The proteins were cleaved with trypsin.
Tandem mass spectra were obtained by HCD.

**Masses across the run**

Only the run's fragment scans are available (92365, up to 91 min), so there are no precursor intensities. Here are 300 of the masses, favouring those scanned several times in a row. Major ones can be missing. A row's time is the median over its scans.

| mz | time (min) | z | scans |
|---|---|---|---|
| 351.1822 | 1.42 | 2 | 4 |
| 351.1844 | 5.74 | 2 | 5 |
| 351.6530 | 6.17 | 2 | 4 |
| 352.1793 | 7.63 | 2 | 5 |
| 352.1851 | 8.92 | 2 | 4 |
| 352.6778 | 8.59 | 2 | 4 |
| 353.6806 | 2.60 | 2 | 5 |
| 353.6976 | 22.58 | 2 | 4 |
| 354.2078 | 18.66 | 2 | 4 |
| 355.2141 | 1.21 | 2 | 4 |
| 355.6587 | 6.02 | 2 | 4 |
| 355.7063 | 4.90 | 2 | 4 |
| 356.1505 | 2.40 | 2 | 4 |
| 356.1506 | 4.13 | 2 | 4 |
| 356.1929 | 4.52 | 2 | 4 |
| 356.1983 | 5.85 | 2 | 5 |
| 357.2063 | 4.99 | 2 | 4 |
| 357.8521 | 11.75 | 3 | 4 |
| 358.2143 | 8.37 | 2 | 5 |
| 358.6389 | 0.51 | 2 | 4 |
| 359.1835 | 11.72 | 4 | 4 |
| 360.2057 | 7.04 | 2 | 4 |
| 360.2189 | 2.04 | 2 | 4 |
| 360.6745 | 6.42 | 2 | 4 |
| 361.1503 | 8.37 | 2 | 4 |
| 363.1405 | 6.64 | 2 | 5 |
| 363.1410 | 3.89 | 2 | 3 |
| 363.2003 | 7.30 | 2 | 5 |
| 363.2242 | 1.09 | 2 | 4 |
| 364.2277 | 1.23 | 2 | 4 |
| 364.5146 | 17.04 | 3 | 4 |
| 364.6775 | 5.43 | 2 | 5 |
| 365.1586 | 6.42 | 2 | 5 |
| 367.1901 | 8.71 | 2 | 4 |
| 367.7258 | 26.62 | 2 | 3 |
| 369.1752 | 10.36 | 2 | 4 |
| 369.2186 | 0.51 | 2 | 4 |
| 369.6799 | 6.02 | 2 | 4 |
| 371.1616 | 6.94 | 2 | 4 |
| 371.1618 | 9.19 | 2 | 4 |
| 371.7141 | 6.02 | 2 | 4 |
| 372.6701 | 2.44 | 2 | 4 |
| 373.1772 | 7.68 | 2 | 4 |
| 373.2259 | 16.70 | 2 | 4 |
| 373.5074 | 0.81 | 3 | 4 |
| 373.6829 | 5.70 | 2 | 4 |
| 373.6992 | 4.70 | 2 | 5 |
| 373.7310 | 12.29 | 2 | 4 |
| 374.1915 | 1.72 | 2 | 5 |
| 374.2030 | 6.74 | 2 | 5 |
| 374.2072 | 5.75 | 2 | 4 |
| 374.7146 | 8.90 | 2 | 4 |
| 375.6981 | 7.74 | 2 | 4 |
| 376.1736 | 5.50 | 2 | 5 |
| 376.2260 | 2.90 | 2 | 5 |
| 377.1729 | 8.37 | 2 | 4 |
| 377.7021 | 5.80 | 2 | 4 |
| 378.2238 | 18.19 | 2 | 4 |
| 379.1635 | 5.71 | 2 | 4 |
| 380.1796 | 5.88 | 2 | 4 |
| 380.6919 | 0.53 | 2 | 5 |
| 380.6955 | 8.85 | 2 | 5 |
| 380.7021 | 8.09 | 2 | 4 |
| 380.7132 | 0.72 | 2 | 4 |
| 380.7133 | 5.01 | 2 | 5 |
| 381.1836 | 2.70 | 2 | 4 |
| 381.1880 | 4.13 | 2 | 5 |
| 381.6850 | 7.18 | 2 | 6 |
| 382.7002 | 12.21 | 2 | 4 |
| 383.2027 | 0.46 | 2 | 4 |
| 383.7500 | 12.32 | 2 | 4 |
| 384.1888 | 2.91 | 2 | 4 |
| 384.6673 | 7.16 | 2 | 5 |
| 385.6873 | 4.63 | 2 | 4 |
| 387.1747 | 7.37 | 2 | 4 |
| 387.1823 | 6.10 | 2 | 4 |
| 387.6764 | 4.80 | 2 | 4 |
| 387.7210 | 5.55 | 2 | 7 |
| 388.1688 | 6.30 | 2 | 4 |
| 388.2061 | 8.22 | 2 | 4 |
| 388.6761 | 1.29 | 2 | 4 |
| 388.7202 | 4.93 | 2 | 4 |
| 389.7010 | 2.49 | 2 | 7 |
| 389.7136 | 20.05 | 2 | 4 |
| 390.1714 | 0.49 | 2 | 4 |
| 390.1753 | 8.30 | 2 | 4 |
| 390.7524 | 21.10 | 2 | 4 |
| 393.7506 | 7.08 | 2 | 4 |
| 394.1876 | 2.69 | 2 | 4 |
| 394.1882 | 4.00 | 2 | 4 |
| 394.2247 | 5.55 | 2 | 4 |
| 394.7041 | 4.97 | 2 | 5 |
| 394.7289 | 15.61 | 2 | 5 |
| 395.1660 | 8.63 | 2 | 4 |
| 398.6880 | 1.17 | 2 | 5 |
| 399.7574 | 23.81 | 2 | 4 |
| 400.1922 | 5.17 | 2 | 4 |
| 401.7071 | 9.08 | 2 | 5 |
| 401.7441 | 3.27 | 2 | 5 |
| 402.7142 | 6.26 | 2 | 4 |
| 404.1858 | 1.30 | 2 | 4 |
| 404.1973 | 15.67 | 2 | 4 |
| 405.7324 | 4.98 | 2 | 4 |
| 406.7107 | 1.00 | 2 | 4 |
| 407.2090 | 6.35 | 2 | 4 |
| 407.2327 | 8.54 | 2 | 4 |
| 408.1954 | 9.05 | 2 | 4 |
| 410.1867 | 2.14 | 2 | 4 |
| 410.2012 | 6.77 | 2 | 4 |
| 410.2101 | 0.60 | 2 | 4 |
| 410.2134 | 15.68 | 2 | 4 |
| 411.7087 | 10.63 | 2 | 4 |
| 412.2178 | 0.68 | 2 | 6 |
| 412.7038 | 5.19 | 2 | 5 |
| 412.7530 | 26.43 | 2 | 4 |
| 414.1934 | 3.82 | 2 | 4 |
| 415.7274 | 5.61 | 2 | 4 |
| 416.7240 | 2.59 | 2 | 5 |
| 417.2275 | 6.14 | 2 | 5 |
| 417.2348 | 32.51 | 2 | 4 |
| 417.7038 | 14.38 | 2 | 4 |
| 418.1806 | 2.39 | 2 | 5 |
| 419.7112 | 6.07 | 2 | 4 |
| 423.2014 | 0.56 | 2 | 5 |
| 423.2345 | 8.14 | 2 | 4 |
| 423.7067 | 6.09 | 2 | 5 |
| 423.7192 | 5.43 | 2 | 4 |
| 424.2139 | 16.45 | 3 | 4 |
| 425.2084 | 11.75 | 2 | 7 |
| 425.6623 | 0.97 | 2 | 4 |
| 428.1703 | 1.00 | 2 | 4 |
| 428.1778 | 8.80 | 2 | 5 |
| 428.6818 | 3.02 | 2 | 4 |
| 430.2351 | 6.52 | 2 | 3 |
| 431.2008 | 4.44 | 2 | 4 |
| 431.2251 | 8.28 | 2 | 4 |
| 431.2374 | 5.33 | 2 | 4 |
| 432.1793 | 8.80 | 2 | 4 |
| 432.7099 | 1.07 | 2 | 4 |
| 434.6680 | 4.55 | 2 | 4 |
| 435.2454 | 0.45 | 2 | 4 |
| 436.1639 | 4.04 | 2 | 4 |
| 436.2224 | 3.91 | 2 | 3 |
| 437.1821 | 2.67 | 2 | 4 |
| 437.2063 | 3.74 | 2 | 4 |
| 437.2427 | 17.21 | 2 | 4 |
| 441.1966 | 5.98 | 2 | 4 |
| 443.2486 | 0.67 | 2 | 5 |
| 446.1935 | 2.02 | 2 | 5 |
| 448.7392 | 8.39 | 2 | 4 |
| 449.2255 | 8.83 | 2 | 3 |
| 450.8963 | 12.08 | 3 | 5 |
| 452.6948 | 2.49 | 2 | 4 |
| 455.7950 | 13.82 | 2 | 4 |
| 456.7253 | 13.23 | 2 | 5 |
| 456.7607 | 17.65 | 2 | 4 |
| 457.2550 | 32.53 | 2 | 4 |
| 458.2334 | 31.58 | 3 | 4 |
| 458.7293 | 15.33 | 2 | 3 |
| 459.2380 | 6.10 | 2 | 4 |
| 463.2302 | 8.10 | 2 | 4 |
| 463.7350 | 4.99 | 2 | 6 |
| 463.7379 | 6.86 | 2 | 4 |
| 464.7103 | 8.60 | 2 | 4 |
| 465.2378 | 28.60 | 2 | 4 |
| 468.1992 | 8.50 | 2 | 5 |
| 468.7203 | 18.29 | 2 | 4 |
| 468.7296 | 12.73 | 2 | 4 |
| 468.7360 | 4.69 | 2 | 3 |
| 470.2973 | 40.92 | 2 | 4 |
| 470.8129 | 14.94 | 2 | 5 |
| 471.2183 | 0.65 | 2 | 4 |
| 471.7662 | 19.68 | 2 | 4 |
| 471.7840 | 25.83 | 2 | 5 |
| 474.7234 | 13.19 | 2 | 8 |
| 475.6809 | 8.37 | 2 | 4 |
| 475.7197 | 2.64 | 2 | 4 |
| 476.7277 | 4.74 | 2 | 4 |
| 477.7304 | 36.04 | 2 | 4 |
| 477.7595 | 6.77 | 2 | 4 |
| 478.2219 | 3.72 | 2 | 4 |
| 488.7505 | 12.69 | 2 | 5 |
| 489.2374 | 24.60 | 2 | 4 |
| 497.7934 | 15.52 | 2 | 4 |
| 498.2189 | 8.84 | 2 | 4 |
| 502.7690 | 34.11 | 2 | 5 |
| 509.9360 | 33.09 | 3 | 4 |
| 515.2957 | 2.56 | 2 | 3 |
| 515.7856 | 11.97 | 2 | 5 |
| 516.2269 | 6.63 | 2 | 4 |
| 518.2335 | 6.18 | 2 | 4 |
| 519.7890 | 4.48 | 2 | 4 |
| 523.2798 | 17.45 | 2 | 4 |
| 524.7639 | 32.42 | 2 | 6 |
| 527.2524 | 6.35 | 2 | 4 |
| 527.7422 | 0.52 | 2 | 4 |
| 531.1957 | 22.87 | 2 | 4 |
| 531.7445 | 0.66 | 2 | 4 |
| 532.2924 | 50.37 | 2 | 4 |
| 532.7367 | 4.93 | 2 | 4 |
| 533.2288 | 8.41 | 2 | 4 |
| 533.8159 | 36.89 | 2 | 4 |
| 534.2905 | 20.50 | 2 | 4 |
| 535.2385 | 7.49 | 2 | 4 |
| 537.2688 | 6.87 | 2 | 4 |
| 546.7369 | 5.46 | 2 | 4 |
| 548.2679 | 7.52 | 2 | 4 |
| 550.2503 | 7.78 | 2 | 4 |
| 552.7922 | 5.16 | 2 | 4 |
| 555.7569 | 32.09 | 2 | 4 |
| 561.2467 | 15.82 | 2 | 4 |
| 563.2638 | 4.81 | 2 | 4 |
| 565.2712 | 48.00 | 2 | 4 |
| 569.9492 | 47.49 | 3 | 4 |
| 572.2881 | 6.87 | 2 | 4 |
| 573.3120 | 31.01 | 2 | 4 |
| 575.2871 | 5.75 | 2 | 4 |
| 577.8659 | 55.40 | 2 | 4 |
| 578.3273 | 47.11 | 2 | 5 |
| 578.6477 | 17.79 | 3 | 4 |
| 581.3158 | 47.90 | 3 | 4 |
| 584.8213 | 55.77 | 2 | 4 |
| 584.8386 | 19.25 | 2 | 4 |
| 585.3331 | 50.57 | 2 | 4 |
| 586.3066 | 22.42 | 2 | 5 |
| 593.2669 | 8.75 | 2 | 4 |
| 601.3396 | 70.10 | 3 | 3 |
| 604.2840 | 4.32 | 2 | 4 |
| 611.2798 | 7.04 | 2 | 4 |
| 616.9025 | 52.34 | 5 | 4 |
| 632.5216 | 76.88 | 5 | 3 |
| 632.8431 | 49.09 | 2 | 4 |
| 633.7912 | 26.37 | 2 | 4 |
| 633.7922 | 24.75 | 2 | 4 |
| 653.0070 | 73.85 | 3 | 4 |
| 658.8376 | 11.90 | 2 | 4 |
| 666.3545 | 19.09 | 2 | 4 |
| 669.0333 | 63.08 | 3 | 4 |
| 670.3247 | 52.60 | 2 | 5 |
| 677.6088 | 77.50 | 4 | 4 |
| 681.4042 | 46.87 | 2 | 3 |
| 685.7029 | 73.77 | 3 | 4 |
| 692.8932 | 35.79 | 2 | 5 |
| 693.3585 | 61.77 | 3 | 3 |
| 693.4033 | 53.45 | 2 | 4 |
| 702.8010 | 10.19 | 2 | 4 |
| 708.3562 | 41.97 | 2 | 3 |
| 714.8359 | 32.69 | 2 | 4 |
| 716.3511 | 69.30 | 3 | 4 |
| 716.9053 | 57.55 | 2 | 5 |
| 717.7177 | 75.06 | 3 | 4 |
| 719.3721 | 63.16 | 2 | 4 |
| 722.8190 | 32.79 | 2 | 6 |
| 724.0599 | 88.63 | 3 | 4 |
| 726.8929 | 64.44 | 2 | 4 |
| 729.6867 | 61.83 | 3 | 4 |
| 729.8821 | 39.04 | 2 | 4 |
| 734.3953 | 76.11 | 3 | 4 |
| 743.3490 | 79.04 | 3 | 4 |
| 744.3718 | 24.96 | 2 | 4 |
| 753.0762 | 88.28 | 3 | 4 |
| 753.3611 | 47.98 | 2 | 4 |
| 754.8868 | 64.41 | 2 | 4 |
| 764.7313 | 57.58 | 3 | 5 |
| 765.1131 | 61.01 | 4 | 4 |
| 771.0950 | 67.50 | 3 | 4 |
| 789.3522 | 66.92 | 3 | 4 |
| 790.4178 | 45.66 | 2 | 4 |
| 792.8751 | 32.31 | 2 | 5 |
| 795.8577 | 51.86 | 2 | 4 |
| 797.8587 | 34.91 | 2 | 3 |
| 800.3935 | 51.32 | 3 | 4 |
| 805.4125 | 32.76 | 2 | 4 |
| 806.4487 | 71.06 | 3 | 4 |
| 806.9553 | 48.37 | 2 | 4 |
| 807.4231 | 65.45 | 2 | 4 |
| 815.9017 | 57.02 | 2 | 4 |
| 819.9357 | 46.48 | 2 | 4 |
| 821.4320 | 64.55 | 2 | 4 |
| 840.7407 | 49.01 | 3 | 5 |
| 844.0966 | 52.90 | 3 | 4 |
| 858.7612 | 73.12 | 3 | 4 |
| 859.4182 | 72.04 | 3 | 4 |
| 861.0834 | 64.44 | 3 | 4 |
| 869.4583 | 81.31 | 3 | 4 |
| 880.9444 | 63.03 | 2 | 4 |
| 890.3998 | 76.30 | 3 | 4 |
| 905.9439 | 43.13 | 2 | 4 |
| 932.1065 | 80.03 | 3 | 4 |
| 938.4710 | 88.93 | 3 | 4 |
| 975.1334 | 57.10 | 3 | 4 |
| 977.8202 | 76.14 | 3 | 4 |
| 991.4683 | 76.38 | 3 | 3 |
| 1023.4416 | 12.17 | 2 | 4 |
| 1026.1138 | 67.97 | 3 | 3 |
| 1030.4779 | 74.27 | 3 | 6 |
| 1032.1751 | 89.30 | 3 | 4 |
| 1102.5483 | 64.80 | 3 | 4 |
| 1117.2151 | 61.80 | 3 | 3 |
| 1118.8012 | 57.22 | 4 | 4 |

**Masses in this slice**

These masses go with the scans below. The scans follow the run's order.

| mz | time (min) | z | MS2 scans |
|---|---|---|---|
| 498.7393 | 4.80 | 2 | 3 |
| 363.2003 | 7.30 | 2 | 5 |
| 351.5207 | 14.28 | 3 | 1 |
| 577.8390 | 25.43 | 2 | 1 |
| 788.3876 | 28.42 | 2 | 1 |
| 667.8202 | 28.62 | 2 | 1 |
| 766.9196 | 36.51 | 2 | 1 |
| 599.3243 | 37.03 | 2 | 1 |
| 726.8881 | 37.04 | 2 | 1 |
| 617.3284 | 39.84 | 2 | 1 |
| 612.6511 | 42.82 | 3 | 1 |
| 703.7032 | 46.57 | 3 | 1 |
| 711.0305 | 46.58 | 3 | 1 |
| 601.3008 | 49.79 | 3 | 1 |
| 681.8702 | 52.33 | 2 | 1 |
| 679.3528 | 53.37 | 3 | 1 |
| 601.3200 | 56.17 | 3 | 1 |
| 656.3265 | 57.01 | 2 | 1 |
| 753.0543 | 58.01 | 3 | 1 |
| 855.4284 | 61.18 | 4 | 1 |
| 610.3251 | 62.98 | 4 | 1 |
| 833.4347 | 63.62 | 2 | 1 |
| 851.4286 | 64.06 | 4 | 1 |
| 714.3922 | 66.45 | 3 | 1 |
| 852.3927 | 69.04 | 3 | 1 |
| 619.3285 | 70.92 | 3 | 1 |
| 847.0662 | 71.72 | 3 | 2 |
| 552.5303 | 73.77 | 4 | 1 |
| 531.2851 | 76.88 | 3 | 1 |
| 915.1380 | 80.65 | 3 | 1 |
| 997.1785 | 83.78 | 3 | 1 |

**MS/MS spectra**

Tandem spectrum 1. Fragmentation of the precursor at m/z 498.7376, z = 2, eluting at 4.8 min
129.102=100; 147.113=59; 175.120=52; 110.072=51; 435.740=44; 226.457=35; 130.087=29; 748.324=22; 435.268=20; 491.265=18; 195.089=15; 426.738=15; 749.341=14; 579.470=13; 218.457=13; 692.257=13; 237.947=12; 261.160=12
Candidate: unknown

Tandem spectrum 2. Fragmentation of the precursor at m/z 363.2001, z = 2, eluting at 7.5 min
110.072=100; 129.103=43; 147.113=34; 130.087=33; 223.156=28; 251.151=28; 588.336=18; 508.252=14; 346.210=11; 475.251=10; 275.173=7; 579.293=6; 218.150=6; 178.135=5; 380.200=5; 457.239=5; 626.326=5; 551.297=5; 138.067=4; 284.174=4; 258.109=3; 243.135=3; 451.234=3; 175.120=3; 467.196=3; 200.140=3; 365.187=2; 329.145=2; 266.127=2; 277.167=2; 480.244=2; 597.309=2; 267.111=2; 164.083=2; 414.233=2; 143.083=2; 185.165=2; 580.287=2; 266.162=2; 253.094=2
Candidate: HLEAGAK
How sure: 0.99
Other possibilities: -
Ion assignments: H immonium = 110.072, y(1)-H2O = 129.103, y(1)-NH3 = 130.087, y(1) = 147.113, y(2)-H2O = 200.140, y(2) = 218.150, a(2) = 223.156, int LE = 243.135, b(2) = 251.151, int EAG = 258.109, y(3) = 275.173, int EAGA = 329.145, y(4) = 346.210, b(3) = 380.200, b(4) = 451.234, y(5)-H2O = 457.239, y(5) = 475.251, b(5) = 508.252, a(6) = 551.297, b(6) = 579.293, y(6) = 588.336

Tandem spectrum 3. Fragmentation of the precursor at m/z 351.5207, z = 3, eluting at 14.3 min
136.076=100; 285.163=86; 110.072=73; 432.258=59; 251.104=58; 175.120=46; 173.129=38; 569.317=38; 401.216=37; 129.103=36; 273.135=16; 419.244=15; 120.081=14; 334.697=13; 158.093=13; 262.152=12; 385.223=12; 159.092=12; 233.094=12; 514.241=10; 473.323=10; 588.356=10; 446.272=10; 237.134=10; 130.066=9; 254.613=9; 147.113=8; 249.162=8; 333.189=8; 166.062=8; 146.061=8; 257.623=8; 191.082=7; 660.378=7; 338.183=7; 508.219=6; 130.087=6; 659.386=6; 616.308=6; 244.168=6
Candidate: PSAHDVITGR
How sure: 0.65
Other possibilities: -
Ion assignments: H immonium = 110.072, y(1)-NH3 = 158.093, y(1) = 175.120, b(5) 2+ = 254.613, y(3) = 333.189, y(4) = 446.272, b(5) = 508.219, y(6) = 660.378

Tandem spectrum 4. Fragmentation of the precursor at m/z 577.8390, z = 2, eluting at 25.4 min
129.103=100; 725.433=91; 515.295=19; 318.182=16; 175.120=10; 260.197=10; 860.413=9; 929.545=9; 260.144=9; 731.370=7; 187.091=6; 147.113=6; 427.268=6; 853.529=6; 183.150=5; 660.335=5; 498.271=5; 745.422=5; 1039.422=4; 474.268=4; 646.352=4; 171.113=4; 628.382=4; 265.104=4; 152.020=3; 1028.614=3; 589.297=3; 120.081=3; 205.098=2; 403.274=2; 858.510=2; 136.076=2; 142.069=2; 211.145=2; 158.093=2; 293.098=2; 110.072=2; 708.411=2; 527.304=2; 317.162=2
Candidate: LGMKPIPGVSR
How sure: 0.99
Other possibilities: -
Ion assignments: y(1)-NH3 = 158.093, b(2) = 171.113, y(1) = 175.120, y(8) 2+ = 427.268, y(5)-NH3 = 498.271, y(5) = 515.295, b(5) = 527.304, y(6) = 628.382, y(7)-NH3 = 708.411, y(7) = 725.433, y(8) = 853.529

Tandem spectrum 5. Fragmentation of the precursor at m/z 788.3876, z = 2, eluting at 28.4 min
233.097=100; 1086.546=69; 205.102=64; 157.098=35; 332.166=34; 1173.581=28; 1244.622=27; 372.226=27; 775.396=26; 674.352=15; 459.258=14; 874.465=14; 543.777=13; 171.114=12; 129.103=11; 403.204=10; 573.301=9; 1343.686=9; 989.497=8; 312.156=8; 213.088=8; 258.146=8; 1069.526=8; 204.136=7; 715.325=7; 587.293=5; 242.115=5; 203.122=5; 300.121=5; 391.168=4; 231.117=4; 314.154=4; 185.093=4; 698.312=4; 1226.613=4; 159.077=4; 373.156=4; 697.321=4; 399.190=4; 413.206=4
Candidate: TMVASPDVTTNSPAGK
How sure: 0.99
Other possibilities: -
Ion assignments: y(1)-H2O = 129.103, int SP-CO = 157.098, int AS = 159.077, int VA = 171.114, int SP = 185.093, int MV-CO = 203.122, y(2) = 204.136, a(2) = 205.102, int PD = 213.088, int MV = 231.117, b(2) = 233.097, y(3)-NH3 = 258.146, int SPD = 300.121, int PDV = 312.156, b(3)-H2O = 314.154, b(3) = 332.166, y(4) = 372.226, int SPDV = 399.190, b(4) = 403.204, int PDVT = 413.206, y(5) = 459.258, y(11) 2+ = 543.777, y(6) = 573.301, b(6) = 587.293, y(7) = 674.352, y(8) = 775.396, y(9) = 874.465, y(10) = 989.497, y(11)-NH3 = 1069.526, y(11) = 1086.546, y(12) = 1173.581, y(13)-H2O = 1226.613, y(13) = 1244.622, y(14) = 1343.686

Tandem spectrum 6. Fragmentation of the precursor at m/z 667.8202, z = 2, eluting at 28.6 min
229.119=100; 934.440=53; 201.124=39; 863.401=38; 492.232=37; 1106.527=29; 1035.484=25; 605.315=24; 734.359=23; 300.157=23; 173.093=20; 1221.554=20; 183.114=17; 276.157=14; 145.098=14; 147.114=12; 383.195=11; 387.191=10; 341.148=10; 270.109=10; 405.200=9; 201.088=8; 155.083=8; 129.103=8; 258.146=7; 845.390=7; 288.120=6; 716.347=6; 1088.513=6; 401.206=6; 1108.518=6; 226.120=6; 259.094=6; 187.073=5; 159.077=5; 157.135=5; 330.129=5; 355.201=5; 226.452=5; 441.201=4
Candidate: LDATAEELSEEK
How sure: 0.99
Other possibilities: -
Ion assignments: y(1)-H2O = 129.103, int AT-CO = 145.098, y(1) = 147.114, int AT-H2O = 155.083, int DA-CO = 159.077, int AT = 173.093, int DA = 187.073, int AE = 201.088, a(2) = 201.124, b(2) = 229.119, y(2)-H2O = 258.146, int EE = 259.094, int DAT-H2O = 270.109, y(2) = 276.157, int DAT = 288.120, b(3) = 300.157, int AEE = 330.129, b(4)-H2O = 383.195, y(3)-H2O = 387.191, b(4) = 401.206, y(3) = 405.200, y(4) = 492.232, y(5) = 605.315, y(6)-H2O = 716.347, y(6) = 734.359, y(7)-H2O = 845.390, y(7) = 863.401, y(8) = 934.440, y(9) = 1035.484, y(10)-H2O = 1088.513, y(10) = 1106.527, y(11) = 1221.554

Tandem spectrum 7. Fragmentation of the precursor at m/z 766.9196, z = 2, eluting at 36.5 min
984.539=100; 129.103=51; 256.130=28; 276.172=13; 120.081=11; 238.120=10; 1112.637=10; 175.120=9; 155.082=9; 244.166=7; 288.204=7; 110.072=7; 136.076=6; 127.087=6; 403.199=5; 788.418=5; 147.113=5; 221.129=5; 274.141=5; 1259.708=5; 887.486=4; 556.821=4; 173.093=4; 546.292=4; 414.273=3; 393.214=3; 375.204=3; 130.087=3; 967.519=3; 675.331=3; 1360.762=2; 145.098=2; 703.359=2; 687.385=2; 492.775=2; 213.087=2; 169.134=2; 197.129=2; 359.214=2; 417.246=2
Candidate: ATTFKPVLEEELR
How sure: 0.99
Other possibilities: -
Ion assignments: F immonium = 120.081, a(2) = 145.098, b(2)-H2O = 155.082, int PV-CO = 169.134, b(2) = 173.093, y(1) = 175.120, int PV = 197.129, b(3)-H2O = 256.130, b(3) = 274.141, int FK = 276.172, y(2) = 288.204, b(4)-H2O = 403.199, y(3) = 417.246, y(8) 2+ = 492.775, y(4) = 546.292, y(9) 2+ = 556.821, y(5) = 675.331, y(6) = 788.418, y(7) = 887.486, y(8)-NH3 = 967.519, y(8) = 984.539, y(9) = 1112.637, y(10) = 1259.708, y(11) = 1360.762

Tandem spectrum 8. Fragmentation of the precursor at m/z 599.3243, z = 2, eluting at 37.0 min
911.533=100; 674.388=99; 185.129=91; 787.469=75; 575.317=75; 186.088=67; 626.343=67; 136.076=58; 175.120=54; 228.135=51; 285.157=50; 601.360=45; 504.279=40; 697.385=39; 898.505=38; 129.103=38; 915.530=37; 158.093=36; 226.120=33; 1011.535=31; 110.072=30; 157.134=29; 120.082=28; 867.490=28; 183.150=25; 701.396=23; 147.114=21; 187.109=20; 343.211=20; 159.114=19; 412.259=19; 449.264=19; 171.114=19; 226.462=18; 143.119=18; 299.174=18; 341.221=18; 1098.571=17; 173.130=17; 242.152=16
Candidate: VSGSGLAPWPAR
How sure: 0.99
Other possibilities: -
Ion assignments: y(1)-NH3 = 158.093, a(2) = 159.114, y(1) = 175.120, b(2) = 187.109, b(3)-H2O = 226.120, int GLA = 242.152, y(3) = 343.211, y(5) = 626.343, y(6) = 697.385, y(8) = 867.490, y(10) = 1011.535, y(11) = 1098.571
Another precursor seems to contribute: LAVQLVAGGSGVK, 2+, precursor 599.86. Ions: y(1) = 147.114, b(2) = 185.129, b(4) = 412.259, y(6) = 504.279, y(7) = 575.317, y(8) = 674.388, y(9) = 787.469, y(10) = 915.530

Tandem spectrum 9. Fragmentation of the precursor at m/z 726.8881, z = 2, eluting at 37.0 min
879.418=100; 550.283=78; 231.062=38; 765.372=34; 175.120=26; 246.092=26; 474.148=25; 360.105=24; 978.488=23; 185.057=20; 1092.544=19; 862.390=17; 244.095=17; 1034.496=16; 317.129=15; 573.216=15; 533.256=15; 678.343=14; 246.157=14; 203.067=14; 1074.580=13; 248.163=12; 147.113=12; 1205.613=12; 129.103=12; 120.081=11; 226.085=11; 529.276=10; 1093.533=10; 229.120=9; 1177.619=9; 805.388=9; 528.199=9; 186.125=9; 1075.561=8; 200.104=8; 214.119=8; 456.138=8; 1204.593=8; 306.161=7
Candidate: LFFRPEQVGMTK
How sure: 0.90
Other possibilities: -
Ion assignments: F immonium = 120.081, y(1)-H2O = 129.103, y(1) = 147.113, y(2) = 248.163, b(9)-NH3 2+ = 529.276, b(9) = 1074.580, a(10) = 1177.619, b(10) = 1205.613
Another precursor seems to contribute: DDENVNSQPFMR, 2+, precursor 726.31. Ions: y(1) = 175.120, b(2) = 231.062, y(2) = 306.161, b(3) = 360.105, b(4) = 474.148, y(4) = 550.283, b(5) = 573.216, y(5) = 678.343, y(6) = 765.372, y(7) = 879.418, y(8) = 978.488

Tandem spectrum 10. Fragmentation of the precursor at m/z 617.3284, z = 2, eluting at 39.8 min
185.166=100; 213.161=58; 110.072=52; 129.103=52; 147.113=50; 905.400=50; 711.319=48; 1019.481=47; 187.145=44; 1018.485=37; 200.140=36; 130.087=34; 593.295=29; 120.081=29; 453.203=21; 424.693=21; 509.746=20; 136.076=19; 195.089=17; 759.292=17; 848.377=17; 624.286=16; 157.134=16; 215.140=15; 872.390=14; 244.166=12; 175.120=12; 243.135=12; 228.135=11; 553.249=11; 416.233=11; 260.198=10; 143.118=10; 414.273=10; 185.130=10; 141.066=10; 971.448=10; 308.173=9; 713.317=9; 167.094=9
Candidate: QQGSPFLSELK
How sure: 0.35
Other possibilities: -
Ion assignments: F immonium = 120.081, y(1)-H2O = 129.103, y(1)-NH3 = 130.087, y(1) = 147.113, y(2) = 260.198

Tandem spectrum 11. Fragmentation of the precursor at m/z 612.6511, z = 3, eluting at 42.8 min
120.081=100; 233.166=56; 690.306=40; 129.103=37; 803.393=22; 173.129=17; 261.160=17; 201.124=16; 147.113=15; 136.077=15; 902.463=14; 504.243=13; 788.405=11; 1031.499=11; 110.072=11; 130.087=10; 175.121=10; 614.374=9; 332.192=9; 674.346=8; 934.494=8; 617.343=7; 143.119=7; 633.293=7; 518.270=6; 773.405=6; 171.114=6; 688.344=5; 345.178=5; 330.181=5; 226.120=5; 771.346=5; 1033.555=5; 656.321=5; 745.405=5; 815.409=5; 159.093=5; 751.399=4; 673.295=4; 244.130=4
Candidate: FLSLTDKEVLGEGDNAK
How sure: 0.99
Other possibilities: -
Ion assignments: F immonium = 120.081, y(1)-H2O = 129.103, y(1)-NH3 = 130.087, int LG-CO = 143.119, y(1) = 147.113, int LG = 171.114, y(2)-NH3 = 201.124, a(2) = 233.166, int DK = 244.130, b(2) = 261.160, b(3)-H2O = 330.181, y(3) = 332.192, int TDK = 345.178, y(5) = 504.243, y(6) = 633.293, y(13) 2+ = 688.344, y(7) = 690.306, y(15) 2+ = 788.405, y(8) = 803.393, y(9) = 902.463, b(8) = 934.494, y(10) = 1031.499, b(9) = 1033.555

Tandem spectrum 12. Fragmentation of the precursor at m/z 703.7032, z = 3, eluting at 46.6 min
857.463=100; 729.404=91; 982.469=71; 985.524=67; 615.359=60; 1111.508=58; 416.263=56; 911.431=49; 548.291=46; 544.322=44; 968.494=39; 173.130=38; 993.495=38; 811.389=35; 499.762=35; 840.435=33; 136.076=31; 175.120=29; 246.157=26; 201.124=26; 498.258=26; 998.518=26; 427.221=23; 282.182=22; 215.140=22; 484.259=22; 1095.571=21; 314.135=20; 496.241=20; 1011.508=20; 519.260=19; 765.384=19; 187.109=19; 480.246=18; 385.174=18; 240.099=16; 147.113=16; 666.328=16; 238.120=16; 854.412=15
Candidate: IGPTEPSELSIQQNAQGLAR
How sure: 0.99
Other possibilities: -
Ion assignments: int LS-CO = 173.130, y(1) = 175.120, int LS = 201.124, y(2) = 246.157, int EPS = 314.135, int GPTE = 385.174, y(4) = 416.263, int PSEL = 427.221, b(5)-H2O = 480.246, b(5) = 498.258, y(5) = 544.322, y(6) = 615.359, y(7) = 729.404, b(8) = 811.389, y(8)-NH3 = 840.435, y(8) = 857.463, y(9)-NH3 = 968.494, y(9) = 985.524, b(10)-H2O = 993.495, y(19) 2+ = 998.518, b(10) = 1011.508

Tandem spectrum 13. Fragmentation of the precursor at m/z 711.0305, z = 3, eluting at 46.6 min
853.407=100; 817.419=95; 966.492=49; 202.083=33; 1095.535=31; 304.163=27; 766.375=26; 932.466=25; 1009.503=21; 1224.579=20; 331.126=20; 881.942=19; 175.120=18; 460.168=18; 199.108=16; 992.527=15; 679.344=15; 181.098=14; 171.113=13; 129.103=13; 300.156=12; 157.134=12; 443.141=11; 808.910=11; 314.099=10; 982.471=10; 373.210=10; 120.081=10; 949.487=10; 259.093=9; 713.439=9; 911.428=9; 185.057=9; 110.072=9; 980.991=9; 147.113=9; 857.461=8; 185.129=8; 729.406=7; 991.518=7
Candidate: IGPTEPSELSIQQNAQGLAR plus a sodium ion in place of a proton (+21.982 Da), site not determined
How sure: 0.40
Other possibilities: -
Ion assignments: b(2) = 171.113, y(1) = 175.120, y(7) = 729.406, y(15)-NH3 2+ = 808.910, y(15) 2+ = 817.419, y(8) = 857.461, y(16) 2+ = 881.942, y(17) 2+ = 932.466, y(18) 2+ = 980.991, y(19) 2+ = 1009.503

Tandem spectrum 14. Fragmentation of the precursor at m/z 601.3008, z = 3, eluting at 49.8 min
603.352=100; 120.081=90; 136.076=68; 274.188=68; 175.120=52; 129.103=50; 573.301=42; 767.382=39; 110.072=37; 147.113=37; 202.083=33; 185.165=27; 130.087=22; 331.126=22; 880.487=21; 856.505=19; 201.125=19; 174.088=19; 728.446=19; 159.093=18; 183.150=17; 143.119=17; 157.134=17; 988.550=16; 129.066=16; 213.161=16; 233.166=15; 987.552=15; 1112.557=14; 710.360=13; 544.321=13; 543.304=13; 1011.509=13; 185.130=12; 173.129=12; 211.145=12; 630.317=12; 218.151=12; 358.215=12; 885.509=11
Candidate: NSEVIFTMLGHPSDVR
How sure: 0.99
Other possibilities: -
Ion assignments: H immonium = 110.072, F immonium = 120.081, a(2) = 174.088, y(1) = 175.120, int VI-CO = 185.165, b(2) = 202.083, int VI = 213.161, y(2) = 274.188, b(3) = 331.126, y(5) = 573.301, y(11) 2+ = 630.317, y(6) = 710.360, y(7) = 767.382, y(9) = 1011.509, y(10) = 1112.557

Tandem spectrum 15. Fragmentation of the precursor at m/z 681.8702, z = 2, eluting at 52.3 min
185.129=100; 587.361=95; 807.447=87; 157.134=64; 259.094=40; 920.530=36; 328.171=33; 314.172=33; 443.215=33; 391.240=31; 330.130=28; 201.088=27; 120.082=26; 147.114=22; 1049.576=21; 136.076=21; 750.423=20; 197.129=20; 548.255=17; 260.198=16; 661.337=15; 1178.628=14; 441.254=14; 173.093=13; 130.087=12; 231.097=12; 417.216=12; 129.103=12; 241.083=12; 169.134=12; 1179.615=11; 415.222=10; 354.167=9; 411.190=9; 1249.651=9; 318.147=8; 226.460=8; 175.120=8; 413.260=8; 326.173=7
Candidate: LAEEIGYPVMIK
How sure: 0.99
Other possibilities: -
Ion assignments: y(1)-H2O = 129.103, y(1)-NH3 = 130.087, Y immonium = 136.076, y(1) = 147.114, a(2) = 157.134, int PV-CO = 169.134, int AE-CO = 173.093, b(2) = 185.129, int PV = 197.129, int AE = 201.088, int EE-CO = 231.097, int EE-H2O = 241.083, int EE = 259.094, y(2) = 260.198, b(3) = 314.172, int GYP = 318.147, int PVM = 328.171, int AEE = 330.130, y(3) = 391.240, a(4) = 415.222, int GYPV = 417.216, int PVMI = 441.254, b(4) = 443.215, y(5) = 587.361, y(6) = 750.423, y(7) = 807.447, y(8) = 920.530, y(9) = 1049.576, y(10) = 1178.628, y(11) = 1249.651

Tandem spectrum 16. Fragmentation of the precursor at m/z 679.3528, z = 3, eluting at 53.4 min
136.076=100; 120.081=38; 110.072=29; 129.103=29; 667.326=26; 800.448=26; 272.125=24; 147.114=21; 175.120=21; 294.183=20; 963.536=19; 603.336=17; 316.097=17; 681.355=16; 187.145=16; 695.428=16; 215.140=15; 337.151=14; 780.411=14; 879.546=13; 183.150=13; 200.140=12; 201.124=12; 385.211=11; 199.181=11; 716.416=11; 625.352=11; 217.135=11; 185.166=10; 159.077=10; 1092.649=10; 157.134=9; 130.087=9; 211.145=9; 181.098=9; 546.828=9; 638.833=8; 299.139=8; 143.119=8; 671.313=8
Candidate: EPQPFDQDSIAIGALHAVK
How sure: 0.60
Other possibilities: -
Ion assignments: H immonium = 110.072, F immonium = 120.081, y(1)-H2O = 129.103, y(1)-NH3 = 130.087, y(1) = 147.114, b(3)-H2O = 337.151, y(7) = 695.428, y(9) = 879.546

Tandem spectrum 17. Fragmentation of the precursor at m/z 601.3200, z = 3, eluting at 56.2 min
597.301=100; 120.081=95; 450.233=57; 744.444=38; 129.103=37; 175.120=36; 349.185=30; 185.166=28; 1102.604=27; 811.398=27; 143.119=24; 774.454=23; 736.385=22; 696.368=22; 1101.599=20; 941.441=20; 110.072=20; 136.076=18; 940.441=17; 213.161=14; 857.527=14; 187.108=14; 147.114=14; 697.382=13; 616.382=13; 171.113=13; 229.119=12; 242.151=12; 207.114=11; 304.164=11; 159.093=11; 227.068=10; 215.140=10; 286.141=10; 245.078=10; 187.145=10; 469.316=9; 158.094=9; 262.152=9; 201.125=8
Candidate: IVIIPDHYIFTADER
How sure: 0.60
Other possibilities: -
Ion assignments: H immonium = 110.072, F immonium = 120.081, Y immonium = 136.076, y(1)-NH3 = 158.094, y(1) = 175.120, a(2) = 185.166, b(2) = 213.161, y(2) = 304.164

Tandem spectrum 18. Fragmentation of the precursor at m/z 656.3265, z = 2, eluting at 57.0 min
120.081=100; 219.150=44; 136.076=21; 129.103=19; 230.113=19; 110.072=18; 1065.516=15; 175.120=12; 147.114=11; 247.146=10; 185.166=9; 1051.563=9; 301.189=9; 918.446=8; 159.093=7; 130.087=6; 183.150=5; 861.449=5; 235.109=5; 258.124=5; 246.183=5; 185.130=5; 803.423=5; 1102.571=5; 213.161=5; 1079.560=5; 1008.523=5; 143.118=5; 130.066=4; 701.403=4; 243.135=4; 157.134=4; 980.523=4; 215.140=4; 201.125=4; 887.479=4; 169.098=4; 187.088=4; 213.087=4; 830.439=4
Candidate: FVFDDEALEVK
How sure: 0.99
Other possibilities: -
Ion assignments: F immonium = 120.081, y(1)-H2O = 129.103, y(1)-NH3 = 130.087, y(1) = 147.114, int AL-CO = 157.134, int AL = 185.130, int LE-CO = 215.140, a(2) = 219.150, int LE = 243.135, y(2) = 246.183, b(2) = 247.146, y(7) = 803.423, y(8) = 918.446, y(9) = 1065.516

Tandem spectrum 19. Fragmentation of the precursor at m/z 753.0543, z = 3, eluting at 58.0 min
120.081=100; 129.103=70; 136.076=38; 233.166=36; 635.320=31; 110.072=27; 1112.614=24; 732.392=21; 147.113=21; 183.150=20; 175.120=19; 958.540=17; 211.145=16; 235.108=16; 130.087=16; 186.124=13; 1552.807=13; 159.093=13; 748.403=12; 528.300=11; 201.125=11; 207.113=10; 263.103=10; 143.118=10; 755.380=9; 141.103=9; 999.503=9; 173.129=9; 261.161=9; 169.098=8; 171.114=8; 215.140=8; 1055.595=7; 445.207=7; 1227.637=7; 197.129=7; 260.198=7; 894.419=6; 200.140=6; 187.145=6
Candidate: AVGAPGHGAKLYDNSAMENLLK selected as M+1
How sure: 0.55
Other possibilities: -
Ion assignments: H immonium = 110.072, y(1)-H2O = 129.103, y(1)-NH3 = 130.087, Y immonium = 136.076, a(2) = 143.118, y(1) = 147.113, b(2) = 171.114, y(3) 2+ = 187.145, a(3) = 200.140, y(2) = 260.198, b(16) 2+ = 755.380

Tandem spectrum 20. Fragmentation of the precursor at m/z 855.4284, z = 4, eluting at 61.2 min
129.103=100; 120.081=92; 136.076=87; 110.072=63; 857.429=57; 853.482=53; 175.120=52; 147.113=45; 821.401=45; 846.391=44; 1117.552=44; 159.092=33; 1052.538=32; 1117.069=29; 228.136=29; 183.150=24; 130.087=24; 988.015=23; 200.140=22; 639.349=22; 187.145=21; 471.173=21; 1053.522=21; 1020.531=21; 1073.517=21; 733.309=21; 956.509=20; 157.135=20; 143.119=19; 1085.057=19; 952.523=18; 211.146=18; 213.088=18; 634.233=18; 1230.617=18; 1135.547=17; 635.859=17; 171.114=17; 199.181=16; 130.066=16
Candidate: IPDEEYVLNLEEAEM[Oxidation]VRPGEHVTILTYSR
How sure: 0.90
Other possibilities: -
Ion assignments: H immonium = 110.072, Y immonium = 136.076, y(1) = 175.120, a(2) = 183.150, b(2) = 211.146, int PDEE = 471.173, y(5) = 639.349, int PDEEYV = 733.309, b(7) = 846.391, y(7) = 853.482, y(17) 2+ = 988.015, y(18)-CH4SO 2+ = 1020.531, y(18) 2+ = 1052.538, b(9) = 1073.517, y(19)-CH4SO 2+ = 1085.057, y(19) 2+ = 1117.069, y(21) 2+ = 1230.617

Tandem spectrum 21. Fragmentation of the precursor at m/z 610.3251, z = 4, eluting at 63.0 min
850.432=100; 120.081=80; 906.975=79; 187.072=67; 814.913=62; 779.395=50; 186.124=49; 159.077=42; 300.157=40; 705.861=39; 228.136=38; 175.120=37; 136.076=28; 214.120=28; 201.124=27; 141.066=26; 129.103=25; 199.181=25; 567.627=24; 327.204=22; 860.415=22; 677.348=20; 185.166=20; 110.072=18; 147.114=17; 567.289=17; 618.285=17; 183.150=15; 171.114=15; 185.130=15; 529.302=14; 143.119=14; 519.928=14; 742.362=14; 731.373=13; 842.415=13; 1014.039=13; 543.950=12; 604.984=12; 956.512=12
Candidate: GELLNVLAAFGHDETINEAIRR
How sure: 0.90
Other possibilities: -
Ion assignments: H immonium = 110.072, F immonium = 120.081, a(2) = 159.077, y(1) = 175.120, int LA = 185.130, int NV-CO = 186.124, b(2) = 187.072, int NV = 214.120, int LN = 228.136, b(3) = 300.157, int LNV = 327.204, y(13) 3+ = 519.928, y(15) 3+ = 567.289, y(15) 3+ 13C = 567.627, y(16) 3+ = 604.984, y(11) 2+ = 677.348, y(12) 2+ = 705.861, y(13) 2+ = 779.395, y(14) 2+ = 814.913, y(15) 2+ = 850.432, y(16) 2+ = 906.975, y(17) 2+ = 956.512

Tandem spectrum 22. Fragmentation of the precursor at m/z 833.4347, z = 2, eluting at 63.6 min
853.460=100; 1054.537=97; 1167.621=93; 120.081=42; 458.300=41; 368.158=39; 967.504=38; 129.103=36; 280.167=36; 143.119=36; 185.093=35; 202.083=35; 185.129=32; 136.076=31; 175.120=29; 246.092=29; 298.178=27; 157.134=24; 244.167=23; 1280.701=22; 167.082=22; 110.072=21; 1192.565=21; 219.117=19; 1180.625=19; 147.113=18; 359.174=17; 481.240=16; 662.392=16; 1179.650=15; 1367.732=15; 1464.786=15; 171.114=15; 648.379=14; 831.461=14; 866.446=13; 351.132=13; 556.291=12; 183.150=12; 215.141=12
Candidate: SNPSILSNPSLSFFR
How sure: 0.99
Other possibilities: -
Ion assignments: F immonium = 120.081, int PS-H2O = 167.082, y(1) = 175.120, int PS = 185.093, b(2) = 202.083, int PSI-H2O = 280.167, int PSI = 298.178, b(4)-H2O = 368.158, b(5)-H2O = 481.240, y(4) = 556.291, y(7) = 853.460, y(8) = 967.504, y(9) = 1054.537, y(10) = 1167.621, y(11) = 1280.701, y(12) = 1367.732, y(13) = 1464.786

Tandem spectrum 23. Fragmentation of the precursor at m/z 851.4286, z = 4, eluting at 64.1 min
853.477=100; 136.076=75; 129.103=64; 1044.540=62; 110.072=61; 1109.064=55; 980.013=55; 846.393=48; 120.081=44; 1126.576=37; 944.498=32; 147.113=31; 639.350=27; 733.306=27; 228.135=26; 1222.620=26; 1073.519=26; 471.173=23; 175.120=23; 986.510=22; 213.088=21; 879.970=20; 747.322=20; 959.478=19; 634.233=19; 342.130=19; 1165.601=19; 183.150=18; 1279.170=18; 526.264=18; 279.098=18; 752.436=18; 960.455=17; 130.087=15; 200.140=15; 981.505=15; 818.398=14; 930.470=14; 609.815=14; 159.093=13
Relative to scan 20, this peptide measures about 16.00 Da lighter. Shared peaks include that scan's b(7), b(9), y(1), y(5) and y(7). Shifted by that mass, divided by the ion's charge: scan 20's y(17) 2+ to 980.013, y(18) 2+ to 1044.540, y(19) 2+ to 1109.064, y(21) 2+ to 1222.620.
Candidate: IPDEEYVLNLEEAEMVRPGEHVTILTYSR
How sure: 0.99
Other possibilities: -
Ion assignments: H immonium = 110.072, Y immonium = 136.076, y(1) = 175.120, a(2) = 183.150, int LN-CO = 200.140, int PD = 213.088, int LN = 228.135, int PDE = 342.130, int PDEE = 471.173, y(4) = 526.264, y(5) = 639.350, int PDEEYV = 733.306, b(6) = 747.322, y(6) = 752.436, a(7) = 818.398, b(7) = 846.393, y(7) = 853.477, y(15) 2+ = 879.970, y(16) 2+ = 944.498, b(8) = 959.478, y(17) 2+ = 980.013, y(18) 2+ = 1044.540, b(9) = 1073.519, y(19) 2+ = 1109.064, y(20) 2+ = 1165.601, y(21) 2+ = 1222.620, y(22) 2+ = 1279.170

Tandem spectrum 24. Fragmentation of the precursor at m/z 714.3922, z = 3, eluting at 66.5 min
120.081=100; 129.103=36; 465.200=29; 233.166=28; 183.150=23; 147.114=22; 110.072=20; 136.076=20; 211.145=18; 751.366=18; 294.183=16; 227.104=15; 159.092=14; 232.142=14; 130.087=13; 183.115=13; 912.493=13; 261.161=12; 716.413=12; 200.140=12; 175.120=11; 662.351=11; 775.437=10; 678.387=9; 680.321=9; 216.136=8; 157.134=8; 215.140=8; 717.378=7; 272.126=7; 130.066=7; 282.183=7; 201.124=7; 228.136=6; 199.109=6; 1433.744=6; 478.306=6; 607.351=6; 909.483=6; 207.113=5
Candidate: IPLAEALTGYTVHLTTLDGR
How sure: 0.90
Other possibilities: -
Ion assignments: H immonium = 110.072, Y immonium = 136.076, y(1) = 175.120, a(2) = 183.150, b(2) = 211.145, y(2) = 232.142, int AEA = 272.126, int PLA = 282.183, y(6) = 662.351, y(13) 2+ = 717.378, y(7) = 775.437, y(17) 2+ = 909.483, y(8) = 912.493, y(13) = 1433.744

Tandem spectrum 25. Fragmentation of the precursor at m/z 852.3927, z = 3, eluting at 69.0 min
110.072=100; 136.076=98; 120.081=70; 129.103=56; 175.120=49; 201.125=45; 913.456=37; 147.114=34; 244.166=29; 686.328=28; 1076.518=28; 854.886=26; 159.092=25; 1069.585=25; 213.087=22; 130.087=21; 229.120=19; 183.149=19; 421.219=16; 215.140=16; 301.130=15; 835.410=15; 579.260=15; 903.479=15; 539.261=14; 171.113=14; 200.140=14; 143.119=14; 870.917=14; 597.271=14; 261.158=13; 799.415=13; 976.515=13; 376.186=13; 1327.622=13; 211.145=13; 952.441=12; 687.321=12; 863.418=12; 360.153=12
Candidate: DLYM[Oxidation]LYHYLNHYNLFGSGYR
How sure: 0.90
Other possibilities: -
Ion assignments: H immonium = 110.072, F immonium = 120.081, Y immonium = 136.076, y(1) = 175.120, a(2) = 201.125, b(2) = 229.120, int YH = 301.130, y(5) = 539.261, y(6) = 686.328, y(7) = 799.415, y(14) 2+ = 870.917, y(8) = 913.456, y(9) = 1076.518, y(11) = 1327.622

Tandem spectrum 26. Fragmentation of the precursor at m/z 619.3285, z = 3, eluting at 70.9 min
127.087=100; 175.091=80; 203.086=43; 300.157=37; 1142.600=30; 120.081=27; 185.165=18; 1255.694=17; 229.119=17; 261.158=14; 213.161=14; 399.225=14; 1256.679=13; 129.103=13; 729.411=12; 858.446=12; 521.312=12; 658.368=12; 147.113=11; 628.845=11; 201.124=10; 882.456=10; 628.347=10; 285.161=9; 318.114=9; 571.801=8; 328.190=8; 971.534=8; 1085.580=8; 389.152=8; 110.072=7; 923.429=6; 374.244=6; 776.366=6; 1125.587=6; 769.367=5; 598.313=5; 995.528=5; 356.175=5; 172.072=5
Candidate: AMADLVLGNLEAHFLNK
How sure: 0.99
Other possibilities: -
Ion assignments: H immonium = 110.072, F immonium = 120.081, y(1)-H2O = 129.103, y(1) = 147.113, int GN = 172.072, a(2) = 175.091, int LV-CO = 185.165, int DL-CO = 201.124, b(2) = 203.086, int LV = 213.161, int DL = 229.119, y(2) = 261.158, int ADL = 300.157, int MAD = 318.114, int DLV = 328.190, int AHF = 356.175, y(3) = 374.244, b(4) = 389.152, int ADLV = 399.225, y(4) = 521.312, y(10) 2+ = 571.801, y(11) 2+ = 628.347, y(11) 2+ 13C = 628.845, y(5) = 658.368, y(6) = 729.411, y(7) = 858.446, y(8) = 971.534, y(9) = 1085.580, y(10)-NH3 = 1125.587, y(10) = 1142.600, y(11) = 1255.694

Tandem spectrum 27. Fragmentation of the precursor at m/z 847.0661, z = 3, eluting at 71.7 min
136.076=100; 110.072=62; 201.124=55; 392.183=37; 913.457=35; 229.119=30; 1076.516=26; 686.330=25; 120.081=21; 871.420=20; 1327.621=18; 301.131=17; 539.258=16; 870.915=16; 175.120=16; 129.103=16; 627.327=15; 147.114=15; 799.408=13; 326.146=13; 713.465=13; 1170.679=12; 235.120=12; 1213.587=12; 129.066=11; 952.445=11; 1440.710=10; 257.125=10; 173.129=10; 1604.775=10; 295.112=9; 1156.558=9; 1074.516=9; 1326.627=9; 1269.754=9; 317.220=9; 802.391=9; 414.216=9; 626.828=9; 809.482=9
Relative to scan 25, this peptide measures about 15.98 Da lighter. The peaks in common include that scan's y(1), y(5), y(6), y(7), y(8), y(9), y(11) and y(14) 2+.
Candidate: DLYMLYHYLNHYNLFGSGYR
How sure: 0.99
Other possibilities: -
Ion assignments: H immonium = 110.072, F immonium = 120.081, Y immonium = 136.076, y(1) = 175.120, a(2) = 201.124, b(2) = 229.119, int YM = 295.112, int YH = 301.131, b(3) = 392.183, int LYH = 414.216, y(5) = 539.258, y(6) = 686.330, y(7) = 799.408, y(13) 2+ = 802.391, y(14) 2+ = 870.915, y(14) 2+ 13C = 871.420, y(8) = 913.457, y(15) 2+ = 952.445, y(17) 2+ = 1074.516, y(9) = 1076.516, y(10) = 1213.587, b(10) = 1326.627, y(11) = 1327.621, y(12) = 1440.710
Another precursor seems to contribute: AGQSIESVFPHLVTQDLPSLVAVK, 3+, precursor 845.80. Ions: b(2) = 129.066, y(1) = 147.114, b(3) = 257.125, y(3) = 317.220, y(11) = 1170.679, y(12) = 1269.754

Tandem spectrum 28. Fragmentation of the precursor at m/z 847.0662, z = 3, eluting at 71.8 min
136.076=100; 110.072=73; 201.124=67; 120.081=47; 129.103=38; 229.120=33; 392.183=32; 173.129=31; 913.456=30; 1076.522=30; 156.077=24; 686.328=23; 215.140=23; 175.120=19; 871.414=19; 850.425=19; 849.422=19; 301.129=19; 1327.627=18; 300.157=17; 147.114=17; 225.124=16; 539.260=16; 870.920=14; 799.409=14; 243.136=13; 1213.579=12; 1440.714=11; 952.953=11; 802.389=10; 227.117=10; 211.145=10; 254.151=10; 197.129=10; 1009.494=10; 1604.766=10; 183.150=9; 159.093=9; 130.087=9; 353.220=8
The same precursor as scan 27 and at about the same time. Recurring here: scan 27's y(7), y(8), y(9), y(10), y(11), y(12), y(13) 2+ and y(14) 2+.
Candidate: DLYMLYHYLNHYNLFGSGYR
How sure: 0.99
Other possibilities: -
Ion assignments: H immonium = 110.072, F immonium = 120.081, Y immonium = 136.076, y(1) = 175.120, a(2) = 201.124, b(2) = 229.120, int YH = 301.129, b(3) = 392.183, y(5) = 539.260, y(6) = 686.328, y(7) = 799.409, y(13) 2+ = 802.389, y(14) 2+ = 870.920, y(8) = 913.456, y(9) = 1076.522, y(10) = 1213.579, y(11) = 1327.627, y(12) = 1440.714

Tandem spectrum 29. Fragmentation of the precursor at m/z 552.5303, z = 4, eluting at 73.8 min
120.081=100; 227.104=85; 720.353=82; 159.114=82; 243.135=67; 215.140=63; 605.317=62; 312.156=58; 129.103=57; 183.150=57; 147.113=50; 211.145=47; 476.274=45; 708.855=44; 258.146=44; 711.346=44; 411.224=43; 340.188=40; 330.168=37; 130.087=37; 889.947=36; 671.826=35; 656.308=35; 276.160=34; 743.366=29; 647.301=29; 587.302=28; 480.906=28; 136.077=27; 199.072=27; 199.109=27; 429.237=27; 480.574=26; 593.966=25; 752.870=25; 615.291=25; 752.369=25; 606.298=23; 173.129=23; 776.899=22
Candidate: no peptide assigned

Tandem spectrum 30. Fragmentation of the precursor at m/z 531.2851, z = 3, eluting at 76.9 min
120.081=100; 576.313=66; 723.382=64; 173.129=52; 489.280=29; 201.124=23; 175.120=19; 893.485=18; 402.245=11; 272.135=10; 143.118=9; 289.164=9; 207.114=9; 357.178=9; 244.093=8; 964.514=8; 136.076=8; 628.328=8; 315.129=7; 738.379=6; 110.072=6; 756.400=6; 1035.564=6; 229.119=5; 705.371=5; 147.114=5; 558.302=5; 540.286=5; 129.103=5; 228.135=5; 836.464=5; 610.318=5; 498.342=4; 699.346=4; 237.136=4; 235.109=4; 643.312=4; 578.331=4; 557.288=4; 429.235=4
Candidate: SLLDQAAGIFSSINR
How sure: 0.99
Other possibilities: -
Ion assignments: F immonium = 120.081, a(2) = 173.129, y(1) = 175.120, b(2) = 201.124, int FS-CO = 207.114, int IN = 228.135, int LD = 229.119, int FS = 235.109, int DQ = 244.093, y(2)-NH3 = 272.135, y(2) = 289.164, int DQA = 315.129, int LDQ = 357.178, y(3) = 402.245, b(4) = 429.235, y(4) = 489.280, b(5) = 557.288, y(5)-H2O = 558.302, y(5) = 576.313, b(6)-H2O = 610.318, b(6) = 628.328, y(6)-H2O = 705.371, y(6) = 723.382, b(8)-H2O = 738.379, b(8) = 756.400, y(7) = 836.464, y(8) = 893.485, y(9) = 964.514, y(10) = 1035.564

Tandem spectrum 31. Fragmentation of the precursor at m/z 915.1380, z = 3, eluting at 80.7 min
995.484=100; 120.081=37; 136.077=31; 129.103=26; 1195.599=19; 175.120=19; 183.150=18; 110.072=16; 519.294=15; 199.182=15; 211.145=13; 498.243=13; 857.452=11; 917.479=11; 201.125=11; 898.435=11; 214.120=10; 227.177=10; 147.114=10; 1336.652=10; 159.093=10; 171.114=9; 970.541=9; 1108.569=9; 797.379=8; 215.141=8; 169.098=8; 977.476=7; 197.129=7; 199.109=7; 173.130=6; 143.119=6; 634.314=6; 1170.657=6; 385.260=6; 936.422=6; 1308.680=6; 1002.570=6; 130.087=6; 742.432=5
Candidate: LISSPLTMASYGDVLSLPTYDAVSSR
How sure: 0.90
Other possibilities: -
Ion assignments: Y immonium = 136.077, int AV-CO = 143.119, int AV = 171.114, int IS-CO = 173.130, y(1) = 175.120, int PL-CO = 183.150, int LT-H2O = 197.129, int PT = 199.109, a(2) = 199.182, int IS = 201.125, int PL = 211.145, int LT = 215.141, b(2) = 227.177, y(9) 2+ = 498.243, y(5) = 519.294, y(6) = 634.314, y(7) = 797.379, y(8) = 898.435, y(9)-H2O = 977.476, y(9) = 995.484, y(10) = 1108.569, y(11) = 1195.599, y(12) = 1308.680, b(13) = 1336.652

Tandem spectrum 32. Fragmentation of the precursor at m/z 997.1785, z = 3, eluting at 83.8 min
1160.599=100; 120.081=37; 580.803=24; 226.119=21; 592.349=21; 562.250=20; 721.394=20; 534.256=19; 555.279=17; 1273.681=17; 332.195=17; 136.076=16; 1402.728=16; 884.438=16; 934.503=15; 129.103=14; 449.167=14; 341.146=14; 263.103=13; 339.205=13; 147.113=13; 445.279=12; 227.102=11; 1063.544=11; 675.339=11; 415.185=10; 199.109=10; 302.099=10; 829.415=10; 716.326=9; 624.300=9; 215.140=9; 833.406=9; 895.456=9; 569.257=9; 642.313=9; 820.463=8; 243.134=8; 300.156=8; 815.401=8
Candidate: FDEGIIGTPQLTDSIELPENVEFLGQK
How sure: 0.90
Other possibilities: -
Ion assignments: F immonium = 120.081, y(1)-H2O = 129.103, y(1) = 147.113, int TP = 199.109, int LT = 215.140, int PQ = 226.119, int PE = 227.102, int IE = 243.134, b(2) = 263.103, int EGI = 300.156, int DEG = 302.099, y(3) = 332.195, int PQL = 339.205, int PEN = 341.146, int DEGI = 415.185, y(4) = 445.279, b(4) = 449.167, a(5) = 534.256, int PQLTD = 555.279, b(5) = 562.250, int PENVE = 569.257, y(10) 2+ = 580.803, y(5) = 592.349, int PQLTDS = 642.313, b(6) = 675.339, int PENVEF = 716.326, y(6) = 721.394, b(8)-H2O = 815.401, y(7) = 820.463, b(8) = 833.406, y(8) = 934.503, y(9) = 1063.544, y(10) = 1160.599, y(11) = 1273.681, y(12) = 1402.728

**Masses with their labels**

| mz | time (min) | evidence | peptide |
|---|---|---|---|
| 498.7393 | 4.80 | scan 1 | unknown |
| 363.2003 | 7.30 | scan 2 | HLEAGAK |
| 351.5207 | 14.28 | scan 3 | PSAHDVITGR (uncertain) |
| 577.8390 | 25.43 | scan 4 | LGMKPIPGVSR |
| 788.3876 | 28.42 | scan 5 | TMVASPDVTTNSPAGK |
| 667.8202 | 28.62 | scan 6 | LDATAEELSEEK |
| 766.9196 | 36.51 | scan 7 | ATTFKPVLEEELR |
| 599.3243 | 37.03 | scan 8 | VSGSGLAPWPAR |
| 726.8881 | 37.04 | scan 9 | LFFRPEQVGMTK |
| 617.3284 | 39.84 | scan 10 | QQGSPFLSELK (only a guess) |
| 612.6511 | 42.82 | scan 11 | FLSLTDKEVLGEGDNAK |
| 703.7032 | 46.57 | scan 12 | IGPTEPSELSIQQNAQGLAR |
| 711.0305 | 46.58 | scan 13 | IGPTEPSELSIQQNAQGLAR plus a sodium ion in place of a proton (+21.982 Da), site not determined (only a guess) |
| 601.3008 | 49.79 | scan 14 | NSEVIFTMLGHPSDVR |
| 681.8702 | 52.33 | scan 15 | LAEEIGYPVMIK |
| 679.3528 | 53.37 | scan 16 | EPQPFDQDSIAIGALHAVK (uncertain) |
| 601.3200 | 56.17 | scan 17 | IVIIPDHYIFTADER (uncertain) |
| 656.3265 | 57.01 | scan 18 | FVFDDEALEVK |
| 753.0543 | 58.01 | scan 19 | AVGAPGHGAKLYDNSAMENLLK selected as M+1 (uncertain) |
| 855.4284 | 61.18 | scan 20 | IPDEEYVLNLEEAEM[Oxidation]VRPGEHVTILTYSR |
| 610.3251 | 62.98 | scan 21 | GELLNVLAAFGHDETINEAIRR |
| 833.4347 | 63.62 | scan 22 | SNPSILSNPSLSFFR |
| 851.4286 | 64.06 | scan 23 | IPDEEYVLNLEEAEMVRPGEHVTILTYSR |
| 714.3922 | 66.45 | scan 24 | IPLAEALTGYTVHLTTLDGR |
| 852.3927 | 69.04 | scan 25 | DLYM[Oxidation]LYHYLNHYNLFGSGYR |
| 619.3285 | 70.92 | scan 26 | AMADLVLGNLEAHFLNK |
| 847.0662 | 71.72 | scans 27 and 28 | DLYMLYHYLNHYNLFGSGYR |
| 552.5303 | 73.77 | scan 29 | unknown |
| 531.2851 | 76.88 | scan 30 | SLLDQAAGIFSSINR |
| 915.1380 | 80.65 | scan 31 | LISSPLTMASYGDVLSLPTYDAVSSR |
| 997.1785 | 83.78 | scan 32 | FDEGIIGTPQLTDSIELPENVEFLGQK |